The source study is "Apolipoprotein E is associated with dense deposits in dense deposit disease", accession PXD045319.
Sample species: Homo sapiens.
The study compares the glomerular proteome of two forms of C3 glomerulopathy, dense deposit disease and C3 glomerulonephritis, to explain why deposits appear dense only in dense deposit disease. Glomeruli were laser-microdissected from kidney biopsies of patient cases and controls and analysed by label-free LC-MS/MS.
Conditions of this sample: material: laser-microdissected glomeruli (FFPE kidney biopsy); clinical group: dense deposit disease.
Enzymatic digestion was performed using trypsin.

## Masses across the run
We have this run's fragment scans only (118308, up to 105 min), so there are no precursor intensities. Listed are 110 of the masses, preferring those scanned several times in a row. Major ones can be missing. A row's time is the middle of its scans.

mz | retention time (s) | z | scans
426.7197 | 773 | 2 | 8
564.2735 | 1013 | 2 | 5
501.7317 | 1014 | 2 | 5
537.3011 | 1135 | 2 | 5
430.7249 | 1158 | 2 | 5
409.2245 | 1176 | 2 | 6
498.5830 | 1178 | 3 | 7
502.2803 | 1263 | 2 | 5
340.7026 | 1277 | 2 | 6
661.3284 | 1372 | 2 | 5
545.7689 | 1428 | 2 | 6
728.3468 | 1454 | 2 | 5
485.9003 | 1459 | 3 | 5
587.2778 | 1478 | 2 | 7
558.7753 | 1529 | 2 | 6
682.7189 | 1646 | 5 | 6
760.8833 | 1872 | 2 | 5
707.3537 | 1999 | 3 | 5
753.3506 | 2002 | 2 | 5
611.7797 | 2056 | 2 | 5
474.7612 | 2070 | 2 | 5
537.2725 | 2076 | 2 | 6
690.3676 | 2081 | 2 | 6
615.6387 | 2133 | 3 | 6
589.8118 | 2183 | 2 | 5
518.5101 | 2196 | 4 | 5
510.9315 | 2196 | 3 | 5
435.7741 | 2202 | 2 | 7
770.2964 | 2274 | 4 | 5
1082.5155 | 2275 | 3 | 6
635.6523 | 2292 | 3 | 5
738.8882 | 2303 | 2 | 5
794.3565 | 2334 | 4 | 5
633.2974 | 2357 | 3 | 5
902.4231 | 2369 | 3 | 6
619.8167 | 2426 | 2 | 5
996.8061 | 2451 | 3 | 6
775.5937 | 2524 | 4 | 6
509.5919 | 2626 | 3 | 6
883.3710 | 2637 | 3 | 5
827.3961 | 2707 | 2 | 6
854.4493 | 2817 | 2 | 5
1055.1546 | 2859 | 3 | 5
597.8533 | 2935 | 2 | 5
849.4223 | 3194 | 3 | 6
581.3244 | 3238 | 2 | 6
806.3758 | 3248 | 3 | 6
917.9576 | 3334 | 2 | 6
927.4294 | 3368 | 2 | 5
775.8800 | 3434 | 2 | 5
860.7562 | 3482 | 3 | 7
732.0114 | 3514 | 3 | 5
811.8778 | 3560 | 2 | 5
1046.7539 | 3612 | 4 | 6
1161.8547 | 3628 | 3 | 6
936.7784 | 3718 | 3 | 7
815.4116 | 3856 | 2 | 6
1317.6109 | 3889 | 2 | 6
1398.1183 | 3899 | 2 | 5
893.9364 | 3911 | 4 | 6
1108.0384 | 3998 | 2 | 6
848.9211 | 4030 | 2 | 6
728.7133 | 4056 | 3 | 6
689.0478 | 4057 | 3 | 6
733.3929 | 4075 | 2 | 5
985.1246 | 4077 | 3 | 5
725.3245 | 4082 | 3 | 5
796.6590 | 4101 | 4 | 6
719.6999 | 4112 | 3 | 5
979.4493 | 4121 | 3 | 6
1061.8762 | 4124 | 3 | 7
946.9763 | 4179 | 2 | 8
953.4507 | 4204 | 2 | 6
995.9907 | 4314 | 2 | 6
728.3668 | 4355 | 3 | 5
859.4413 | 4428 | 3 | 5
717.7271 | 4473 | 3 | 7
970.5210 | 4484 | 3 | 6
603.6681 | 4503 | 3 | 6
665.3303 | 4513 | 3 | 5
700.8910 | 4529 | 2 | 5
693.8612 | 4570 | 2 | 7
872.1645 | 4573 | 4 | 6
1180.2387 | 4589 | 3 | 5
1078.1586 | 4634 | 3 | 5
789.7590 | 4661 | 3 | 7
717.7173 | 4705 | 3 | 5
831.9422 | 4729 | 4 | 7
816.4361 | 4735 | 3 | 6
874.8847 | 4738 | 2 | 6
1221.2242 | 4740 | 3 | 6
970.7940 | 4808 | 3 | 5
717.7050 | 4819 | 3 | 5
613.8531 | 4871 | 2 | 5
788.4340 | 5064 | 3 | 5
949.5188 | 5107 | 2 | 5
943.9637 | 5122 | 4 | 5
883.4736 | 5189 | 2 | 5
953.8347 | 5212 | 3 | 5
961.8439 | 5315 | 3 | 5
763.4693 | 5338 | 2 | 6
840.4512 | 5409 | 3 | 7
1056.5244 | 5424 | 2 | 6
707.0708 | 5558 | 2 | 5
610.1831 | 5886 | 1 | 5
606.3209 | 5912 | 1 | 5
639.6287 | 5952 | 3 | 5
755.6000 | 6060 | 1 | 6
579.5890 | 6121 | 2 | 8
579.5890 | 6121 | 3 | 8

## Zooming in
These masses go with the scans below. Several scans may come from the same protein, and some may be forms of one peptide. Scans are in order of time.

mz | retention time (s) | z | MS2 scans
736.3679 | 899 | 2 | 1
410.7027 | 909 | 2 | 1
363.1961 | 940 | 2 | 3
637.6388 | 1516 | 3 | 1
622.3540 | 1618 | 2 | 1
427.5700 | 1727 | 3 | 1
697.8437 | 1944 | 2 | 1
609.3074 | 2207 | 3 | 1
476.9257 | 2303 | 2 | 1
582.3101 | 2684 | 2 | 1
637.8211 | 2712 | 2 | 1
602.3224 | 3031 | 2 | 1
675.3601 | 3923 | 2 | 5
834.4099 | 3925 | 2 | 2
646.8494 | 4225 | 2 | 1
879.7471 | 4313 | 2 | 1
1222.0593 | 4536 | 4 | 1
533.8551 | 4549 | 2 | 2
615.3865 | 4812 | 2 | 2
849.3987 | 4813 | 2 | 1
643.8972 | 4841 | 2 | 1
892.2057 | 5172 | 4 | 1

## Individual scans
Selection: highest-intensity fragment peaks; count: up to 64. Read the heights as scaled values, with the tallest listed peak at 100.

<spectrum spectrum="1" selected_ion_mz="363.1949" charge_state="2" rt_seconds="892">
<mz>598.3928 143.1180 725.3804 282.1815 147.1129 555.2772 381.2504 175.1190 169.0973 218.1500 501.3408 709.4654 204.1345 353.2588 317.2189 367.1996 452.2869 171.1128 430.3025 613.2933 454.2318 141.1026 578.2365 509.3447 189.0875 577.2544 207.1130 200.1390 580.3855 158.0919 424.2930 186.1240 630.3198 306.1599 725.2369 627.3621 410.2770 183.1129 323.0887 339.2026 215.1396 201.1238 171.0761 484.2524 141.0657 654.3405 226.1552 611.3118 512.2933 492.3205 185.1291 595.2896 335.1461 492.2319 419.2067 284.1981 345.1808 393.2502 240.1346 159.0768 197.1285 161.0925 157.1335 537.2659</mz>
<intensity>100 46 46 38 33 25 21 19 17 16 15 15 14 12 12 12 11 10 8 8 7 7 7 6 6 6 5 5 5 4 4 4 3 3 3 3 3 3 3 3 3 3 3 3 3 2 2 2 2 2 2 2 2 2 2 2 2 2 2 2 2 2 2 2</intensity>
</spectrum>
Fragment ions: 143.1180 = a2, 147.1129 = y1, 171.1128 = b2, 186.1240 = y2-H2O, 204.1345 = y2, 367.1996 = y3, 454.2318 = y4, 537.2659 = y5-H2O, 555.2772 = y5, 654.3405 = y6, 725.3804 = p
Candidate: AVTSYGK (99%)

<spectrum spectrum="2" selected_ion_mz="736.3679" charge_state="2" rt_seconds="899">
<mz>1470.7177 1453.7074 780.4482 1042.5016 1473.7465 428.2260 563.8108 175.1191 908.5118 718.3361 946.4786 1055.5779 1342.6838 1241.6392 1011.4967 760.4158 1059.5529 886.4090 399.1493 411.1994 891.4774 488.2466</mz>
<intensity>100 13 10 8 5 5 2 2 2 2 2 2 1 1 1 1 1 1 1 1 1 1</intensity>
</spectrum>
Fragment ions: 175.1191 = y1, 399.1493 = b4-H2O, 563.8108 = y9++, 780.4482 = y6, 891.4774 = y7-NH3, 908.5118 = y7, 1055.5779 = y8, 1241.6392 = y10, 1342.6838 = y11
Candidate: ETDAFQPHK(me)QTR (35%)

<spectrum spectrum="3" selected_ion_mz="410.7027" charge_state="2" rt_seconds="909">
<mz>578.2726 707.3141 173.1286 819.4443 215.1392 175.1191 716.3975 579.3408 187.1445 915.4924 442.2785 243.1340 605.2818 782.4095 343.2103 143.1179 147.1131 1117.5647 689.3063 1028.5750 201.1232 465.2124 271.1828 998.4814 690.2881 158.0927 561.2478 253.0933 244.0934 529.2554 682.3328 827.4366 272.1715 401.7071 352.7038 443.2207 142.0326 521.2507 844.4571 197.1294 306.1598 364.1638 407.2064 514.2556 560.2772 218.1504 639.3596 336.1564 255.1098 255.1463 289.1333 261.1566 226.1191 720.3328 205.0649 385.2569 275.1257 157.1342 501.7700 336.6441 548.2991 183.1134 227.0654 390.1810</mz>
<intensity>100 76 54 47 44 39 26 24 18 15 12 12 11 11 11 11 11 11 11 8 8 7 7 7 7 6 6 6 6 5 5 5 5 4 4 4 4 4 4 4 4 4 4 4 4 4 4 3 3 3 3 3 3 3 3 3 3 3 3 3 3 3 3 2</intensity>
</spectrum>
Fragment ions: 158.0927 = y1-NH3, 175.1191 = y1, 215.1392 = a2, 243.1340 = b2, 289.1333 = y2-NH3, 306.1598 = y2, 390.1810 = y3-NH3, 407.2064 = y3, 521.2507 = y4, 561.2478 = y5-NH3, 578.2726 = y5, 689.3063 = y6-H2O, 690.2881 = y6-NH3, 707.3141 = y6
Candidate: LEGNTMR (99%)

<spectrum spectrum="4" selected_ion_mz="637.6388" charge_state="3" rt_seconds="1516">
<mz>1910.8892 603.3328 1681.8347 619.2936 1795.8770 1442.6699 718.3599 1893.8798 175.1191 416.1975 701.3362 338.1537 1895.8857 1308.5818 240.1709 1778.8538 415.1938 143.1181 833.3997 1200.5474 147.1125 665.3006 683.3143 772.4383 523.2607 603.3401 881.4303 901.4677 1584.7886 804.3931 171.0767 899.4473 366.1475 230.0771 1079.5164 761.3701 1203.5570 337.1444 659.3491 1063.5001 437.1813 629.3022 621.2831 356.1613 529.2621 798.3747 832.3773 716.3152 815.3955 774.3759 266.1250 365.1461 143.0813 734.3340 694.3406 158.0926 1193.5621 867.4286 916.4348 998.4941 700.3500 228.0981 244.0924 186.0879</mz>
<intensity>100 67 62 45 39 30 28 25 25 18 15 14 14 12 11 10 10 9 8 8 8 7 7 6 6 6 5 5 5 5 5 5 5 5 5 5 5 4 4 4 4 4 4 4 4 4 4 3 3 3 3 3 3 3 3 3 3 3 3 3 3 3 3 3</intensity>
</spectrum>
Fragment ions: 158.0926 = y1-NH3, 175.1191 = y1, 230.0771 = b2, 240.1709 = PK(me) internal, 416.1975 = y7-H2O++, 603.3328 = y5, 665.3006 = y11++, 694.3406 = b6-NH3, 700.3500 = y6-H2O, 701.3362 = y6-NH3, 718.3599 = y6, 832.3773 = y7-NH3, 881.4303 = b8-H2O, 899.4473 = b8, 1193.5621 = b10, 1200.5474 = y10, 1308.5818 = b11, 1442.6699 = y12, 1584.7886 = y13, 1681.8347 = y14, 1778.8538 = y15-NH3, 1795.8770 = y15
Candidate: DNPK(me)IETSYMDGTNRR (85%)

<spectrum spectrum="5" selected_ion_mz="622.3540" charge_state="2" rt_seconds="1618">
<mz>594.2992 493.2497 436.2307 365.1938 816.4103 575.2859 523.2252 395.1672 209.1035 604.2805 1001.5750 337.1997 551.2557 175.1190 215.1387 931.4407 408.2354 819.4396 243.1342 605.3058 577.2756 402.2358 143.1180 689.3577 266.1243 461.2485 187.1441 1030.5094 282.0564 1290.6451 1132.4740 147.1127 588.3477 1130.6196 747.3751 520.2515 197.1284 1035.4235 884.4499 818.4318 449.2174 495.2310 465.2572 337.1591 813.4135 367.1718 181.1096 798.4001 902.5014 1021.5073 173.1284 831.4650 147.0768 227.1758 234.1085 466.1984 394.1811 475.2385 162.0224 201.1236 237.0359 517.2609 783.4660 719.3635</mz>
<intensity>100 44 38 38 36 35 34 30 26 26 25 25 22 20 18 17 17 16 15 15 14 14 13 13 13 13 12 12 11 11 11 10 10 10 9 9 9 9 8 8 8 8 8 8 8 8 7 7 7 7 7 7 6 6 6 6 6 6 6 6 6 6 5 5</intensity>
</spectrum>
Fragment ions: 175.1190 = y1, 215.1387 = a2, 243.1342 = b2, 461.2485 = y4, 689.3577 = y6, 783.4660 = b7, 831.4650 = y7, 902.5014 = y8, 1001.5750 = y9, 1130.6196 = y10
Candidate: IEVAK(me)LDGTQR (40%)

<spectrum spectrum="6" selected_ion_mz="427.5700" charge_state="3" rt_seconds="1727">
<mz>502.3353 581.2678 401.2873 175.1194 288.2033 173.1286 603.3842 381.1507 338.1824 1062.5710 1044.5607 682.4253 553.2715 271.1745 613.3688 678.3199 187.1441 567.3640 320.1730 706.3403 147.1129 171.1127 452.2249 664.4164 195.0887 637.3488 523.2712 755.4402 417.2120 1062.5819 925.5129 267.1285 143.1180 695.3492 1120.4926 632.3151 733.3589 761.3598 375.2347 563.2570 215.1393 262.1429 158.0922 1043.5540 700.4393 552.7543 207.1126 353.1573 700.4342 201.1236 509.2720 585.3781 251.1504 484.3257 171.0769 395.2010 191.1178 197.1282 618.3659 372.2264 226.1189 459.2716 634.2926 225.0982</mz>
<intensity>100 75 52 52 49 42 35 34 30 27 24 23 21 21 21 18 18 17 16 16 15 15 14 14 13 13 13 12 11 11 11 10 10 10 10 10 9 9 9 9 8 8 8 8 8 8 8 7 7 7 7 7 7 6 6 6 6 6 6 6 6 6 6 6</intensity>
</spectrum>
Fragment ions: 158.0922 = y1-NH3, 173.1286 = a2, 175.1194 = y1, 187.1441 = TI-CO internal, 195.0887 = HG internal, 197.1282 = TI-H2O internal, 201.1236 = b2, 215.1393 = TI internal, 251.1504 = LH internal, 271.1745 = y2-NH3, 288.2033 = y2, 320.1730 = b3-H2O, 338.1824 = b3, 381.1507 = HGGE internal, 395.2010 = b4, 401.2873 = y3, 452.2249 = b5, 484.3257 = y4-H2O, 502.3353 = y4, 553.2715 = a6, 563.2570 = b6-H2O, 581.2678 = b6, 585.3781 = y5-H2O, 603.3842 = y5, 678.3199 = b7, 682.4253 = y6-H2O, 700.4342 = y6, 761.3598 = b8-H2O, 925.5129 = y9-H2O, 1062.5710 = y10-H2O
Candidate: SLHGGEPTTIIR (99%)

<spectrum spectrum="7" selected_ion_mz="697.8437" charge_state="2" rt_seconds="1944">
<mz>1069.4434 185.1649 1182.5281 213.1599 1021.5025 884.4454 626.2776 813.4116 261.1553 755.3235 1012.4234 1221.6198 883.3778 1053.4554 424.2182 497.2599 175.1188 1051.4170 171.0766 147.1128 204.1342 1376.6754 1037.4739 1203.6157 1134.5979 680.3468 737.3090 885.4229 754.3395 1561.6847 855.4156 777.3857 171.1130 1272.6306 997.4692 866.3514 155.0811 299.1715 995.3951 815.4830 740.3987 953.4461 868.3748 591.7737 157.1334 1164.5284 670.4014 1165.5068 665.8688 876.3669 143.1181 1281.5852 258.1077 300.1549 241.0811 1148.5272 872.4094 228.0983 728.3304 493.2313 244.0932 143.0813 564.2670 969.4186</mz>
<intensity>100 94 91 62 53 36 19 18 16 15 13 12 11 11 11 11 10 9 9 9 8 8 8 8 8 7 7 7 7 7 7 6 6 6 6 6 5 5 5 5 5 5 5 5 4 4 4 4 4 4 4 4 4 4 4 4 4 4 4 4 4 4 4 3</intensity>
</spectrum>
Fragment ions: 143.1181 = LG-CO internal, 147.1128 = y1, 171.1130 = LG internal, 185.1649 = a2, 204.1342 = y2, 213.1599 = b2, 258.1077 = QE internal, 261.1553 = y3, 299.1715 = LGQ internal, 424.2182 = y4, 591.7737 = y11++, 626.2776 = y6, 737.3090 = y7-H2O, 755.3235 = y7, 866.3514 = y8-H2O, 884.4454 = b8, 995.3951 = y9-NH3, 1012.4234 = y9, 1069.4434 = y10, 1164.5284 = y11-H2O, 1165.5068 = y11-NH3, 1182.5281 = y11, 1281.5852 = y12
Candidate: IVLGQEQ(deam)DSYGGK (50%) / IVLGQ(deam)EQDSYGGK (50%)
The site of the modification is ambiguous.

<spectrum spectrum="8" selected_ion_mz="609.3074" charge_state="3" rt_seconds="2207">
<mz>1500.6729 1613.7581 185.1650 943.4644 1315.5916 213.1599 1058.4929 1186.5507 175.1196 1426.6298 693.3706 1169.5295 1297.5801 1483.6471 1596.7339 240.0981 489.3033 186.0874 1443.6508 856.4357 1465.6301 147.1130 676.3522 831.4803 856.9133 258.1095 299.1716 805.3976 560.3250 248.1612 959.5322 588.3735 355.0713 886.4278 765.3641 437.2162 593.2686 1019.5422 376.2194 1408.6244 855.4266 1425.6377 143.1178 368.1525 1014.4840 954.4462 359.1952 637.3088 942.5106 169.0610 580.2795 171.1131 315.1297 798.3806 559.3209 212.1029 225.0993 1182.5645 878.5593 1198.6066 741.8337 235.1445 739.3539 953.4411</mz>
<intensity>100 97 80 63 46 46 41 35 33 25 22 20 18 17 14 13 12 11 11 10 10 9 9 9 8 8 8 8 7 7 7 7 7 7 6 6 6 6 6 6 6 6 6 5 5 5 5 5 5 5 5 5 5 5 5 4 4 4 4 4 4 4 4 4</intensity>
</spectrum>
Fragment ions: 143.1178 = LG-CO internal, 171.1131 = LG internal, 175.1196 = y1, 185.1650 = a2, 186.0874 = GQ internal, 213.1599 = b2, 240.0981 = QE-H2O internal, 258.1095 = QE internal, 299.1716 = LGQ internal, 315.1297 = GQE internal, 437.2162 = y3, 693.3706 = y6, 741.8337 = y13-H2O++, 798.3806 = y14-H2O++, 856.4357 = y7, 856.9133 = y15++, 943.4644 = y8, 1058.4929 = y9, 1169.5295 = y10-NH3, 1186.5507 = y10, 1297.5801 = y11-H2O, 1315.5916 = y11, 1425.6377 = y12-H2O, 1426.6298 = y12-NH3, 1443.6508 = y12, 1483.6471 = y13-NH3, 1500.6729 = y13, 1596.7339 = y14-NH3, 1613.7581 = y14
Candidate: IVLGQEQDSYGGK(me)FDR (85%)

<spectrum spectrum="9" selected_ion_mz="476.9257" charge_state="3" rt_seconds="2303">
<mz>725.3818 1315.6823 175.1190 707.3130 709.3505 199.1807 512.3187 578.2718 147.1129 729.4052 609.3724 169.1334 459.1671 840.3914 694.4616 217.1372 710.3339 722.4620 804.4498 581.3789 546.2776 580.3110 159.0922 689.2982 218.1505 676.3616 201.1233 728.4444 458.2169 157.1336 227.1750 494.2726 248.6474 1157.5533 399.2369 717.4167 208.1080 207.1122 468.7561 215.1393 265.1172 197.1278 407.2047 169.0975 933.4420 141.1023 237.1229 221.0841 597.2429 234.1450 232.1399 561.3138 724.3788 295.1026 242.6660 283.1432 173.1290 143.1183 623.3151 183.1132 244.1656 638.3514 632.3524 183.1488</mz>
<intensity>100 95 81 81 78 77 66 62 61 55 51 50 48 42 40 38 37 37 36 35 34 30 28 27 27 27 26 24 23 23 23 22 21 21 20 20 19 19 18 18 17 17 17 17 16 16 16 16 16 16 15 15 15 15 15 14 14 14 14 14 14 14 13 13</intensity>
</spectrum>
Relative to scan 3, the neutral mass is about 608.36 Da heavier. Recurring here: scan 3's y1, y3, y5 and y6.
Fragment ions: 175.1190 = y1, 215.1393 = a2, 399.2369 = b3, 407.2047 = y3, 512.3187 = b4, 578.2718 = y5, 581.3789 = a5, 609.3724 = b5, 689.2982 = y6-H2O, 694.4616 = a6, 707.3130 = y6, 722.4620 = b6, 1315.6823 = y11
Candidate: IERLPLEGNTMR (99%)

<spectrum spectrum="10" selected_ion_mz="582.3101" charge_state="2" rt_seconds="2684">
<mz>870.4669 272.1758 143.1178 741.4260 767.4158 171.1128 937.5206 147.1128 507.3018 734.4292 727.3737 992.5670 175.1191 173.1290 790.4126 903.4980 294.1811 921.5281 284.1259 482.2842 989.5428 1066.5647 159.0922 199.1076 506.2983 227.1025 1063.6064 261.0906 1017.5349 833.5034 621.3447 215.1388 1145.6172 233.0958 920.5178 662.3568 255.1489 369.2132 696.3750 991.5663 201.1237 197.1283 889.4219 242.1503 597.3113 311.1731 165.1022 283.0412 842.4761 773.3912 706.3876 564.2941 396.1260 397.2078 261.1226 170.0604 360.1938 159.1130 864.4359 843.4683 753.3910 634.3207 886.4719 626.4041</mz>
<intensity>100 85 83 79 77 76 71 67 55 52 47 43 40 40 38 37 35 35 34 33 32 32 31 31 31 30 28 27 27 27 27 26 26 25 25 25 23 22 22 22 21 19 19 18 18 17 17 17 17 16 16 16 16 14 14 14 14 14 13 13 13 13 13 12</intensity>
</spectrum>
Fragment ions: 175.1191 = y1, 199.1076 = a2, 227.1025 = b2, 284.1259 = b3, 369.2132 = a4, 397.2078 = b4, 482.2842 = y4, 597.3113 = y5, 696.3750 = y6, 767.4158 = y7, 937.5206 = y9, 1066.5647 = y10
Candidate: PEGIAVDHLGR (99%)

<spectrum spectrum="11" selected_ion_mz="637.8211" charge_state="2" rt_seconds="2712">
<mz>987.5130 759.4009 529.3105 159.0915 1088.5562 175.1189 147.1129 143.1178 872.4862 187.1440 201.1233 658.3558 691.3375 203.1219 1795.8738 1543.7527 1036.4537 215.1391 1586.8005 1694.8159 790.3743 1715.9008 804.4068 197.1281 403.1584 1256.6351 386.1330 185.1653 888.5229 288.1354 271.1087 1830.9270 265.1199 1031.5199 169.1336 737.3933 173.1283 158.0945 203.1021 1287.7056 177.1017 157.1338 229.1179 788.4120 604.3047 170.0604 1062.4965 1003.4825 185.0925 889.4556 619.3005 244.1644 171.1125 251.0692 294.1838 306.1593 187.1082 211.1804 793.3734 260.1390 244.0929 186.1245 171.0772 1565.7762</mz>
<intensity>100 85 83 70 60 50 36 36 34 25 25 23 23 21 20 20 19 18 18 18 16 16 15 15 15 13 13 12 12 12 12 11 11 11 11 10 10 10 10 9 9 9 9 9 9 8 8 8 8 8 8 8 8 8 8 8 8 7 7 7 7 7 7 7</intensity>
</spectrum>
Fragment ions: 143.1178 = IG-CO internal, 158.0945 = y1-NH3, 159.0915 = W immonium, 171.1125 = IG internal, 173.1283 = SI-CO internal, 175.1189 = y1, 185.0925 = PS internal, 187.1440 = IT-CO internal, 197.1281 = IT-H2O internal, 201.1233 = SI internal, 215.1391 = IT internal, 229.1179 = DI internal, 260.1390 = a2, 288.1354 = b2, 403.1584 = b3, 529.3105 = y5, 658.3558 = y6, 759.4009 = y7, 872.4862 = y8, 987.5130 = y9, 1088.5562 = y10
Candidate: WTDITEPSIGR (99%)

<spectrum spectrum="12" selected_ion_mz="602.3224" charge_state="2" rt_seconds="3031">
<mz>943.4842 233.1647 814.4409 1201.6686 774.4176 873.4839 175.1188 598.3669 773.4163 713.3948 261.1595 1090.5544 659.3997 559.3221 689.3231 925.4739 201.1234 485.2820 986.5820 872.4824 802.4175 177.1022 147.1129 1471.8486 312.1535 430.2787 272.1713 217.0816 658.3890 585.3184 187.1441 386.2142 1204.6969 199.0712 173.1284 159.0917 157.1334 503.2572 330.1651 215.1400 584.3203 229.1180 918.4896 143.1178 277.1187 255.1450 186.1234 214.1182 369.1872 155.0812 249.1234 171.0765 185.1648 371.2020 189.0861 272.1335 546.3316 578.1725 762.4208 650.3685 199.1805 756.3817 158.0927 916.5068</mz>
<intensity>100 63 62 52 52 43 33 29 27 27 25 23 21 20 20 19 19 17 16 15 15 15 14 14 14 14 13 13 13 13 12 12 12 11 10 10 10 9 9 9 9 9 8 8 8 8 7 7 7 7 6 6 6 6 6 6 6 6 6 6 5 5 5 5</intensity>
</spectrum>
Fragment ions: 158.0927 = y1-NH3, 175.1188 = y1, 186.1234 = VN-CO internal, 189.0861 = TD-CO internal, 199.0712 = TD-H2O internal, 201.1234 = DL-CO internal, 214.1182 = VN internal, 217.0816 = TD internal, 229.1180 = DL internal, 233.1647 = a2, 249.1234 = FE-CO internal, 255.1450 = y2-NH3, 261.1595 = b2, 272.1713 = y2, 277.1187 = FE internal, 312.1535 = TDL-H2O internal, 330.1651 = TDL internal, 369.1872 = y3-NH3, 386.2142 = y3, 485.2820 = y4, 598.3669 = y5, 713.3948 = y6, 814.4409 = y7, 925.4739 = y8-H2O, 943.4842 = y8, 1090.5544 = y9
Candidate: LFETDLVNPR (99%)

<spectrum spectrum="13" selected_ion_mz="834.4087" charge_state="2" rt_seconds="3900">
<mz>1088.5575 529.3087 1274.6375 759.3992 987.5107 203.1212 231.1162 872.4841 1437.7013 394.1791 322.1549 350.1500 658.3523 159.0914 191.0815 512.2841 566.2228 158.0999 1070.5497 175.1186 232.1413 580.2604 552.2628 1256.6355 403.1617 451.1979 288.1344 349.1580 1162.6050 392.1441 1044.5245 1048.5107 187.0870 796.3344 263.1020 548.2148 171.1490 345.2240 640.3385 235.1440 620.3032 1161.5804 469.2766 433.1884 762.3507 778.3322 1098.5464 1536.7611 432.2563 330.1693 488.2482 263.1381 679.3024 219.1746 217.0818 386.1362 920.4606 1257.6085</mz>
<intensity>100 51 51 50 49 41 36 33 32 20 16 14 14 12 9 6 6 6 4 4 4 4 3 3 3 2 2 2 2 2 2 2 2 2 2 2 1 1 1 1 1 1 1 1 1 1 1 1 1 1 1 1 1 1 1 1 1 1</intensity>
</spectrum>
Against scan 11, the neutral mass is about 393.18 Da heavier. The peaks in common include scan 11's y1, y5, y6, y7, y8, y9 and y10. Shifted by that mass: scan 11's b3 to 796.3344 (b6 here).
Fragment ions: 159.0914 = W immonium, 175.1186 = y1, 203.1212 = a2, 217.0818 = TD internal, 231.1162 = b2, 232.1413 = y2, 235.1440 = VY-CO internal, 263.1381 = VY internal, 288.1344 = WT internal, 322.1549 = YW-CO internal, 345.2240 = y3, 350.1500 = YW internal, 394.1791 = b3, 403.1617 = WTD internal, 432.2563 = y4, 433.1884 = YWT-H2O internal, 451.1979 = YWT internal, 512.2841 = y5-NH3, 529.3087 = y5, 552.2628 = a4, 566.2228 = YWTD internal, 580.2604 = b4, 640.3385 = y6-H2O, 658.3523 = y6, 759.3992 = y7, 796.3344 = b6, 872.4841 = y8, 987.5107 = y9, 1070.5497 = y10-H2O, 1088.5575 = y10, 1256.6355 = y11-H2O, 1257.6085 = y11-NH3, 1274.6375 = y11, 1437.7013 = y12, 1536.7611 = y13
Candidate: MVYWTDITEPSIGR (99%)

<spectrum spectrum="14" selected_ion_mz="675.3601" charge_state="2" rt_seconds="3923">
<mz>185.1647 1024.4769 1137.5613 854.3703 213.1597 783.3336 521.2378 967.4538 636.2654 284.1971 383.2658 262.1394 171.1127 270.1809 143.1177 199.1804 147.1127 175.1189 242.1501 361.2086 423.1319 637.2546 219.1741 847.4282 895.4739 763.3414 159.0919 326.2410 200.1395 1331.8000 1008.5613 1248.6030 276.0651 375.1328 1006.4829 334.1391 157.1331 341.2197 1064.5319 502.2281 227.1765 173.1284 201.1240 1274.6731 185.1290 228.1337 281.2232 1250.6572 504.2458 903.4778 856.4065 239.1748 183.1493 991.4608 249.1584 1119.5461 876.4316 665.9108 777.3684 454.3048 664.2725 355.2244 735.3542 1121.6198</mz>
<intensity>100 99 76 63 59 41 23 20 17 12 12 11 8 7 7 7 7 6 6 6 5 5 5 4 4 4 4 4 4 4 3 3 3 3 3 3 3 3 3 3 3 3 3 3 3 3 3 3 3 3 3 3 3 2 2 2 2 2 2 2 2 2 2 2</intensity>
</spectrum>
Fragment ions: 143.1177 = IG-CO internal, 147.1127 = y1, 157.1331 = LA-CO internal, 171.1127 = IG internal, 185.1290 = LA internal, 185.1647 = a2, 199.1804 = II-CO internal, 213.1597 = b2, 227.1765 = II internal, 242.1501 = GLA internal, 262.1394 = y2, 276.0651 = DC(cam) internal, 284.1971 = IIG internal, 326.2410 = b3, 334.1391 = AFD internal, 361.2086 = y3, 375.1328 = DC(cam)V internal, 383.2658 = b4, 423.1319 = FDC(cam) internal, 521.2378 = y4, 636.2654 = y5, 783.3336 = y6, 854.3703 = y7, 967.4538 = y8, 1024.4769 = y9, 1119.5461 = y10-H2O, 1137.5613 = y10
Candidate: VIIGLAFDC(cam)VDK (99%)

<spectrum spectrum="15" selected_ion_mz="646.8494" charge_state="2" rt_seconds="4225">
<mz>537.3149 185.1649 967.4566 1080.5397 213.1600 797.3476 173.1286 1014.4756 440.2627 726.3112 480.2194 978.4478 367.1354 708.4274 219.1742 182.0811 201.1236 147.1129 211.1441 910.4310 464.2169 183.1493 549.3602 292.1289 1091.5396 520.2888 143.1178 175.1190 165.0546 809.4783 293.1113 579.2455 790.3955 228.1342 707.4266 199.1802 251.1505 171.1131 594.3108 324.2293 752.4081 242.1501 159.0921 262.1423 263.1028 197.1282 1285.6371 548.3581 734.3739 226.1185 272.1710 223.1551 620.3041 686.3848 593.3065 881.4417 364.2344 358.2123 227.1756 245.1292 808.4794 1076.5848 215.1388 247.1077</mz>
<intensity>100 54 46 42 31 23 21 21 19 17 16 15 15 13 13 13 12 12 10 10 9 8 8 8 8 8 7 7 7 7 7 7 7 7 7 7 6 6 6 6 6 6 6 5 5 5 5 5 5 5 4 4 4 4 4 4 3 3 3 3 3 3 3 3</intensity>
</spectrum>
Compared with scan 14, the neutral mass is about 57.02 Da lighter. Shared peaks include scan 14's b2, y1 and y2. Shifted by that mass: scan 14's y4 to 464.2169, y5 to 579.2455, y6 to 726.3112, y7 to 797.3476, y8 to 910.4310.
Fragment ions: 147.1129 = y1, 185.1649 = a2, 213.1600 = b2, 242.1501 = GLA internal, 262.1423 = y2, 464.2169 = y4, 579.2455 = y5, 726.3112 = y6, 797.3476 = y7, 910.4310 = y8, 967.4566 = y9, 1080.5397 = y10
Candidate: VIIGLAFDCVDK (99%)

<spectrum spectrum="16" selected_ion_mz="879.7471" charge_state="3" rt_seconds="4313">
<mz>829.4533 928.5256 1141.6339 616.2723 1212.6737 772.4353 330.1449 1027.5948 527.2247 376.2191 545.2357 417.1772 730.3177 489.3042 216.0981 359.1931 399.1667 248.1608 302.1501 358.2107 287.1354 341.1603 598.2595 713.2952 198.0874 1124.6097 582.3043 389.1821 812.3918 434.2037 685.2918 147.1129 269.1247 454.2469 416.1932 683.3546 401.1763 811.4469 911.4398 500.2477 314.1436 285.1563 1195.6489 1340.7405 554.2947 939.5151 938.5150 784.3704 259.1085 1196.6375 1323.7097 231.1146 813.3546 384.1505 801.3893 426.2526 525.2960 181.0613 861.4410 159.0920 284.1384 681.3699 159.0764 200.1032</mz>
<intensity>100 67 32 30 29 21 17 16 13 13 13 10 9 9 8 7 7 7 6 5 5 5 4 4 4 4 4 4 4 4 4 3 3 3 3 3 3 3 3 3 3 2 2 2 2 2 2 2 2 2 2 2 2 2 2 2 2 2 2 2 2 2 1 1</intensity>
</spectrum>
Fragment ions: none made
Candidate: unidentified

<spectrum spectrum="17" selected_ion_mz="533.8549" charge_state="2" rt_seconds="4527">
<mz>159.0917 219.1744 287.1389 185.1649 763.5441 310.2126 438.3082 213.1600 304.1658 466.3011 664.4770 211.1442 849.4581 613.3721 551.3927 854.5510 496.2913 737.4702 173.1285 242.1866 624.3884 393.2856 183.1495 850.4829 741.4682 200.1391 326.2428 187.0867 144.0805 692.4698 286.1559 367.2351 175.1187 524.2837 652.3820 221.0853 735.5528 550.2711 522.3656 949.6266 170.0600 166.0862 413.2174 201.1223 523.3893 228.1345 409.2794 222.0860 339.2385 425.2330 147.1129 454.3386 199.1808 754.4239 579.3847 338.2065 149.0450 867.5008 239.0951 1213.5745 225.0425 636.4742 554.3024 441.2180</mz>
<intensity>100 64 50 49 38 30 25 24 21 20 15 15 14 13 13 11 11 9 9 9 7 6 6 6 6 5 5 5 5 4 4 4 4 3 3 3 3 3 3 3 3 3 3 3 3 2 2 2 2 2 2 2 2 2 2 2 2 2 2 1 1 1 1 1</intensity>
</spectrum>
Fragment ions: 159.0917 = W immonium, 183.1495 = PL-CO internal, 185.1649 = a2, 211.1442 = PL internal, 213.1600 = b2, 242.1866 = IK internal, 286.1559 = y2-H2O, 304.1658 = y2, 310.2126 = PLV internal, 326.2428 = b3, 339.2385 = IKP internal, 438.3082 = KPLV internal, 454.3386 = b4, 496.2913 = PLVW internal, 551.3927 = b5, 613.3721 = y5, 664.4770 = b6, 735.5528 = a7, 741.4682 = y6, 763.5441 = b7, 854.5510 = y7, 949.6266 = b8
Candidate: VIIKPLVWV (99%)

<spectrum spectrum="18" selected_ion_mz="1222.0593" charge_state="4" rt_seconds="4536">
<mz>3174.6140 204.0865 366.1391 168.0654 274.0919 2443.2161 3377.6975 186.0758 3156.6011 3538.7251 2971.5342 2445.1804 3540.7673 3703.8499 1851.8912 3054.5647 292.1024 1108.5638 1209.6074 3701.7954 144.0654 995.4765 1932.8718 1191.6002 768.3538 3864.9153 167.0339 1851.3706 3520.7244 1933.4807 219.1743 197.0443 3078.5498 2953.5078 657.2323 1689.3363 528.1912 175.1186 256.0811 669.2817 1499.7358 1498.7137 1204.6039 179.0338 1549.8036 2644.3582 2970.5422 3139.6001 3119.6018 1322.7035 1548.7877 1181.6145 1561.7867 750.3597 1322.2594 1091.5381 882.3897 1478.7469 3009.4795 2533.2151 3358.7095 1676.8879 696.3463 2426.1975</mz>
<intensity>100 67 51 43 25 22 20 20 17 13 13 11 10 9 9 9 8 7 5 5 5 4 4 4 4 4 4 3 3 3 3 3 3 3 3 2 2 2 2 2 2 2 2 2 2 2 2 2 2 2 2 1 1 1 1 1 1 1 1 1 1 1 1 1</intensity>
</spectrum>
Fragment ions: 144.0654 = ox HexNAc fragment, 168.0654 = ox HexNAc-2H2O, 175.1186 = y1, 186.0758 = ox HexNAc-H2O, 204.0865 = ox HexNAc, 274.0919 = ox NeuAc-H2O, 292.1024 = ox NeuAc, 366.1391 = ox HexHexNAc, 528.1912 = ox Hex2HexNAc, 657.2323 = ox HexHexNAcNeuAc, 669.2817 = b6, 696.3463 = y5, 768.3538 = b7, 882.3897 = b8, 995.4765 = b9, 1091.5381 = b10-NH3, 1108.5638 = b10, 1181.6145 = a11, 1191.6002 = b11-H2O, 1209.6074 = b11, 1548.7877 = b14, 1549.8036 = b14 M+1, 1676.8879 = b15, 1689.3363 = Y2++, 2971.5342 = Y0, 3174.6140 = Y1, 3377.6975 = Y2, 3701.7954 = Y4
Candidate: ESVTDHVNLITPLEKPLQN(HexNAc4Hex5NeuAc1)FTLC(cam)FR (90%)

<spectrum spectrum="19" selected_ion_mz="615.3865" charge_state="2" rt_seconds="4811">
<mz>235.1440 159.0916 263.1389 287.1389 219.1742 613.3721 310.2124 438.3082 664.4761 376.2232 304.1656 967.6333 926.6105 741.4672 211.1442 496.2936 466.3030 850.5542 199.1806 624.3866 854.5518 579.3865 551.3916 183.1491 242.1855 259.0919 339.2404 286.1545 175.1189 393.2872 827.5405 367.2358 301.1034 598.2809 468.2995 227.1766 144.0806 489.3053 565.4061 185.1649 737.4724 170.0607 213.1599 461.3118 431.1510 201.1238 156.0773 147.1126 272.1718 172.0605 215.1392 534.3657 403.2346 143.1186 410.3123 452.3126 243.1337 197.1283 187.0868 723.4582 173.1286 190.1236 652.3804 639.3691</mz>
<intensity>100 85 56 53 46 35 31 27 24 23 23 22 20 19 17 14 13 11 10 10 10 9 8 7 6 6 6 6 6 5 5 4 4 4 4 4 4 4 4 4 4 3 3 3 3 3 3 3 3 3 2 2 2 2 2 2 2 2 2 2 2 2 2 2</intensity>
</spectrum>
Relative to scan 17, the neutral mass is about 163.06 Da heavier. The peaks in common include scan 17's y2, y5, y6 and y7. Shifted by that mass: scan 17's b2 to 376.2232 (b3 here), b3 to 489.3053 (b4 here), b6 to 827.5405 (b7 here), b7 to 926.6105 (b8 here).
Fragment ions: 159.0916 = W immonium, 183.1491 = PL-CO internal, 185.1649 = VI-CO internal, 199.1806 = II-CO internal, 211.1442 = PL internal, 213.1599 = VI internal, 227.1766 = II internal, 235.1440 = a2, 242.1855 = IK internal, 263.1389 = b2, 286.1545 = y2-H2O, 304.1656 = y2, 310.2124 = PLV internal, 339.2404 = IKP internal, 376.2232 = b3, 403.2346 = y3, 438.3082 = KPLV internal, 461.3118 = a4, 489.3053 = b4, 496.2936 = PLVW internal, 613.3721 = y5, 741.4672 = y6, 827.5405 = b7, 854.5518 = y7, 926.6105 = b8, 967.6333 = y8
Candidate: YVIIKPLVWV (99%)

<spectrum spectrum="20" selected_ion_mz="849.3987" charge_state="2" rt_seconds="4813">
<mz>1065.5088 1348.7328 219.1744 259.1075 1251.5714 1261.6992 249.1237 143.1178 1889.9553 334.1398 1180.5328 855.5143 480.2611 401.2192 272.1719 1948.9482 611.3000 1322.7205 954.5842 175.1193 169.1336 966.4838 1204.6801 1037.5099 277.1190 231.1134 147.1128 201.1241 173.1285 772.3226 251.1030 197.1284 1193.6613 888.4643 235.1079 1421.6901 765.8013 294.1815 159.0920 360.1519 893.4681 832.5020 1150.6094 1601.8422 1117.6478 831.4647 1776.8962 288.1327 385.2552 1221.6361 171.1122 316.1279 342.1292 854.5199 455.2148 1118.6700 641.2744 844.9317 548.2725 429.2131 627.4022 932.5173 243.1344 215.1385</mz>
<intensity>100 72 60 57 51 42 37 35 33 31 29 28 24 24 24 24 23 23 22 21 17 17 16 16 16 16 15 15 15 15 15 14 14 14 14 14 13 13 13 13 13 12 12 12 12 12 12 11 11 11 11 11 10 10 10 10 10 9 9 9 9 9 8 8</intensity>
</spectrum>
Fragment ions: 147.1128 = y1, 159.0920 = W immonium, 249.1237 = a2, 259.1075 = b2-H2O, 277.1190 = b2, 294.1815 = y2, 316.1279 = b3-H2O, 334.1398 = b3, 342.1292 = PDE internal, 429.2131 = b4-H2O, 455.2148 = PDEI internal, 480.2611 = y3, 611.3000 = y4, 1065.5088 = y8, 1180.5328 = y9, 1251.5714 = y10, 1421.6901 = y12
Candidate: EFGIADPDEIMWFK (99%)

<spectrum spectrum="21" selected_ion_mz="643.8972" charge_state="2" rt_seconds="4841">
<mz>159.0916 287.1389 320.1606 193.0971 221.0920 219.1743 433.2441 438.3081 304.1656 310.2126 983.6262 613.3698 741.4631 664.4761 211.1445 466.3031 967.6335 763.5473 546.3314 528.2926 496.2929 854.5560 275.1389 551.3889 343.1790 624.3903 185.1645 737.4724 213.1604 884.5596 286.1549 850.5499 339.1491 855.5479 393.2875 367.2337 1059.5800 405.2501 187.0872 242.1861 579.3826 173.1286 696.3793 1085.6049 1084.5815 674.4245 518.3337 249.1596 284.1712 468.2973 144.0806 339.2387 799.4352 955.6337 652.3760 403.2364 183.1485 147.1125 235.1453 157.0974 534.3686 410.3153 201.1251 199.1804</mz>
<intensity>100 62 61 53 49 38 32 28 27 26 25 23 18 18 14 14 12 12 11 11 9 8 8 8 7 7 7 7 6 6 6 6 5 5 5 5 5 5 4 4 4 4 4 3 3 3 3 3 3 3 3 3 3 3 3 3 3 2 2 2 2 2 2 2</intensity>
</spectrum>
Compared with scan 19, this peptide measures about 57.02 Da heavier. The peaks in common include scan 19's y2, y3, y5, y6, y7 and y8. Shifted by that mass: that scan's b2 to 320.1606 (b3 here), b3 to 433.2441 (b4 here), b4 to 546.3314 (b5 here), b7 to 884.5596 (b8 here), b8 to 983.6262 (b9 here).
Fragment ions: 159.0916 = W immonium, 183.1485 = PL-CO internal, 185.1645 = VI-CO internal, 193.0971 = a2, 211.1445 = PL internal, 213.1604 = VI internal, 221.0920 = b2, 242.1861 = IK internal, 286.1549 = y2-H2O, 304.1656 = y2, 310.2126 = PLV internal, 320.1606 = b3, 339.2387 = IKP internal, 403.2364 = y3, 405.2501 = a4, 433.2441 = b4, 438.3081 = KPLV internal, 496.2929 = PLVW internal, 518.3337 = a5, 546.3314 = b5, 613.3698 = y5, 674.4245 = b6, 741.4631 = y6, 854.5560 = y7, 884.5596 = b8, 955.6337 = a9, 967.6335 = y8, 983.6262 = b9
Candidate: GYVIIKPLVWV (99%)

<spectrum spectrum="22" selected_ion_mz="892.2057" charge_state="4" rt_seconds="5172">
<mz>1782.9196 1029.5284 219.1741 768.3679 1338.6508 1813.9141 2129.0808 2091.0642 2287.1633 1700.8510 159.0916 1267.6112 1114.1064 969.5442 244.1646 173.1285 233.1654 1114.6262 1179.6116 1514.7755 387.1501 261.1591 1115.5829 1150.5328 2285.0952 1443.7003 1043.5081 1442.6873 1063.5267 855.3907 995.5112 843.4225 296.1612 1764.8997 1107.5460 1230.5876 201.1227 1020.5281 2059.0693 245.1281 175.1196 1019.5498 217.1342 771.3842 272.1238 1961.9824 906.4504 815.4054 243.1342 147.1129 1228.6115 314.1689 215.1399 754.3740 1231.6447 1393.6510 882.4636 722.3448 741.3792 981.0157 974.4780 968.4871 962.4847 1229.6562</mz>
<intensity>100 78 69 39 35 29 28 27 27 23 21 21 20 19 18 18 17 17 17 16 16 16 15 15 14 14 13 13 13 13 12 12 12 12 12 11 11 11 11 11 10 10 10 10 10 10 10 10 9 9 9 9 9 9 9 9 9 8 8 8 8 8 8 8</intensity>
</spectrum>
Fragment ions: 175.1196 = y1, 296.1612 = PPT internal, 768.3679 = b7, 815.4054 = y14++, 962.4847 = b9, 969.5442 = y8, 981.0157 = y17++, 1020.5281 = y18-H2O++, 1029.5284 = y18++, 1063.5267 = b10, 1267.6112 = b12, 1338.6508 = b13, 1514.7755 = y13, 1700.8510 = y15, 1813.9141 = y16, 2129.0808 = y19
Candidate: ESHPGLFPPTFGAVAPFLADLDTTDGLGK(me)VYYR (35%)

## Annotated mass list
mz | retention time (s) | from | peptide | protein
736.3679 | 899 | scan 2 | ETDAFQPHK(me)QTR (only a guess) | NID1, if the peptide is right
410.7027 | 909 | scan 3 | LEGNTMR | NID1
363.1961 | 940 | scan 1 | AVTSYGK | NID1
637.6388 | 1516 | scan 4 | DNPK(me)IETSYMDGTNRR | NID1
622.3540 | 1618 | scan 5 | IEVAK(me)LDGTQR (only a guess) | NID1, if the peptide is right
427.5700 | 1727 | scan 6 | SLHGGEPTTIIR | NID1
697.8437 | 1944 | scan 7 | IVLGQEQ(deam)DSYGGK (site uncertain) | APCS
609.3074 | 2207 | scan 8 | IVLGQEQDSYGGK(me)FDR | APCS
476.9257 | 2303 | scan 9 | IERLPLEGNTMR | NID1
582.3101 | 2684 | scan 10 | PEGIAVDHLGR | NID1
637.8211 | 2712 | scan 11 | WTDITEPSIGR | NID1
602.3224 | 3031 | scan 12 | LFETDLVNPR | NID1
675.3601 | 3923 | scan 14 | VIIGLAFDC(cam)VDK | NID1
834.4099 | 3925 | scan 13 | MVYWTDITEPSIGR | NID1
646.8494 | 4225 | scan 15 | VIIGLAFDCVDK | NID1
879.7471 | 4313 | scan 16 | unassigned | -
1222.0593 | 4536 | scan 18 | ESVTDHVNLITPLEKPLQN(HexNAc4Hex5NeuAc1)FTLC(cam)FR | APCS
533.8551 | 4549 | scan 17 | VIIKPLVWV | APCS
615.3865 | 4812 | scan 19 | YVIIKPLVWV | APCS
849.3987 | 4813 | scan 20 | EFGIADPDEIMWFK | ACOX1
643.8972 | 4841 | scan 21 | GYVIIKPLVWV | APCS
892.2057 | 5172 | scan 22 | ESHPGLFPPTFGAVAPFLADLDTTDGLGK(me)VYYR (only a guess) | NID1, if the peptide is right

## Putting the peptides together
- Scans 1, 3, 4, 6, 9, 10, 11, 12, 13, 14 and 15: 10 peptides of Nidogen-1 (NID1, P14543). These scans cover residues 954-965, 979-1004, 1006-1017, 1023-1033, 1058-1067, 1086-1101 and 1155-1161 of its 1247 residues. Scans 2, 5 and 22 may belong here too.
- Scans 7, 8, 17, 18, 19 and 21: 6 peptides of Serum amyloid P-component (APCS, P02743). These scans cover residues 33-57, 150-165 and 213-223 of its 223 residues.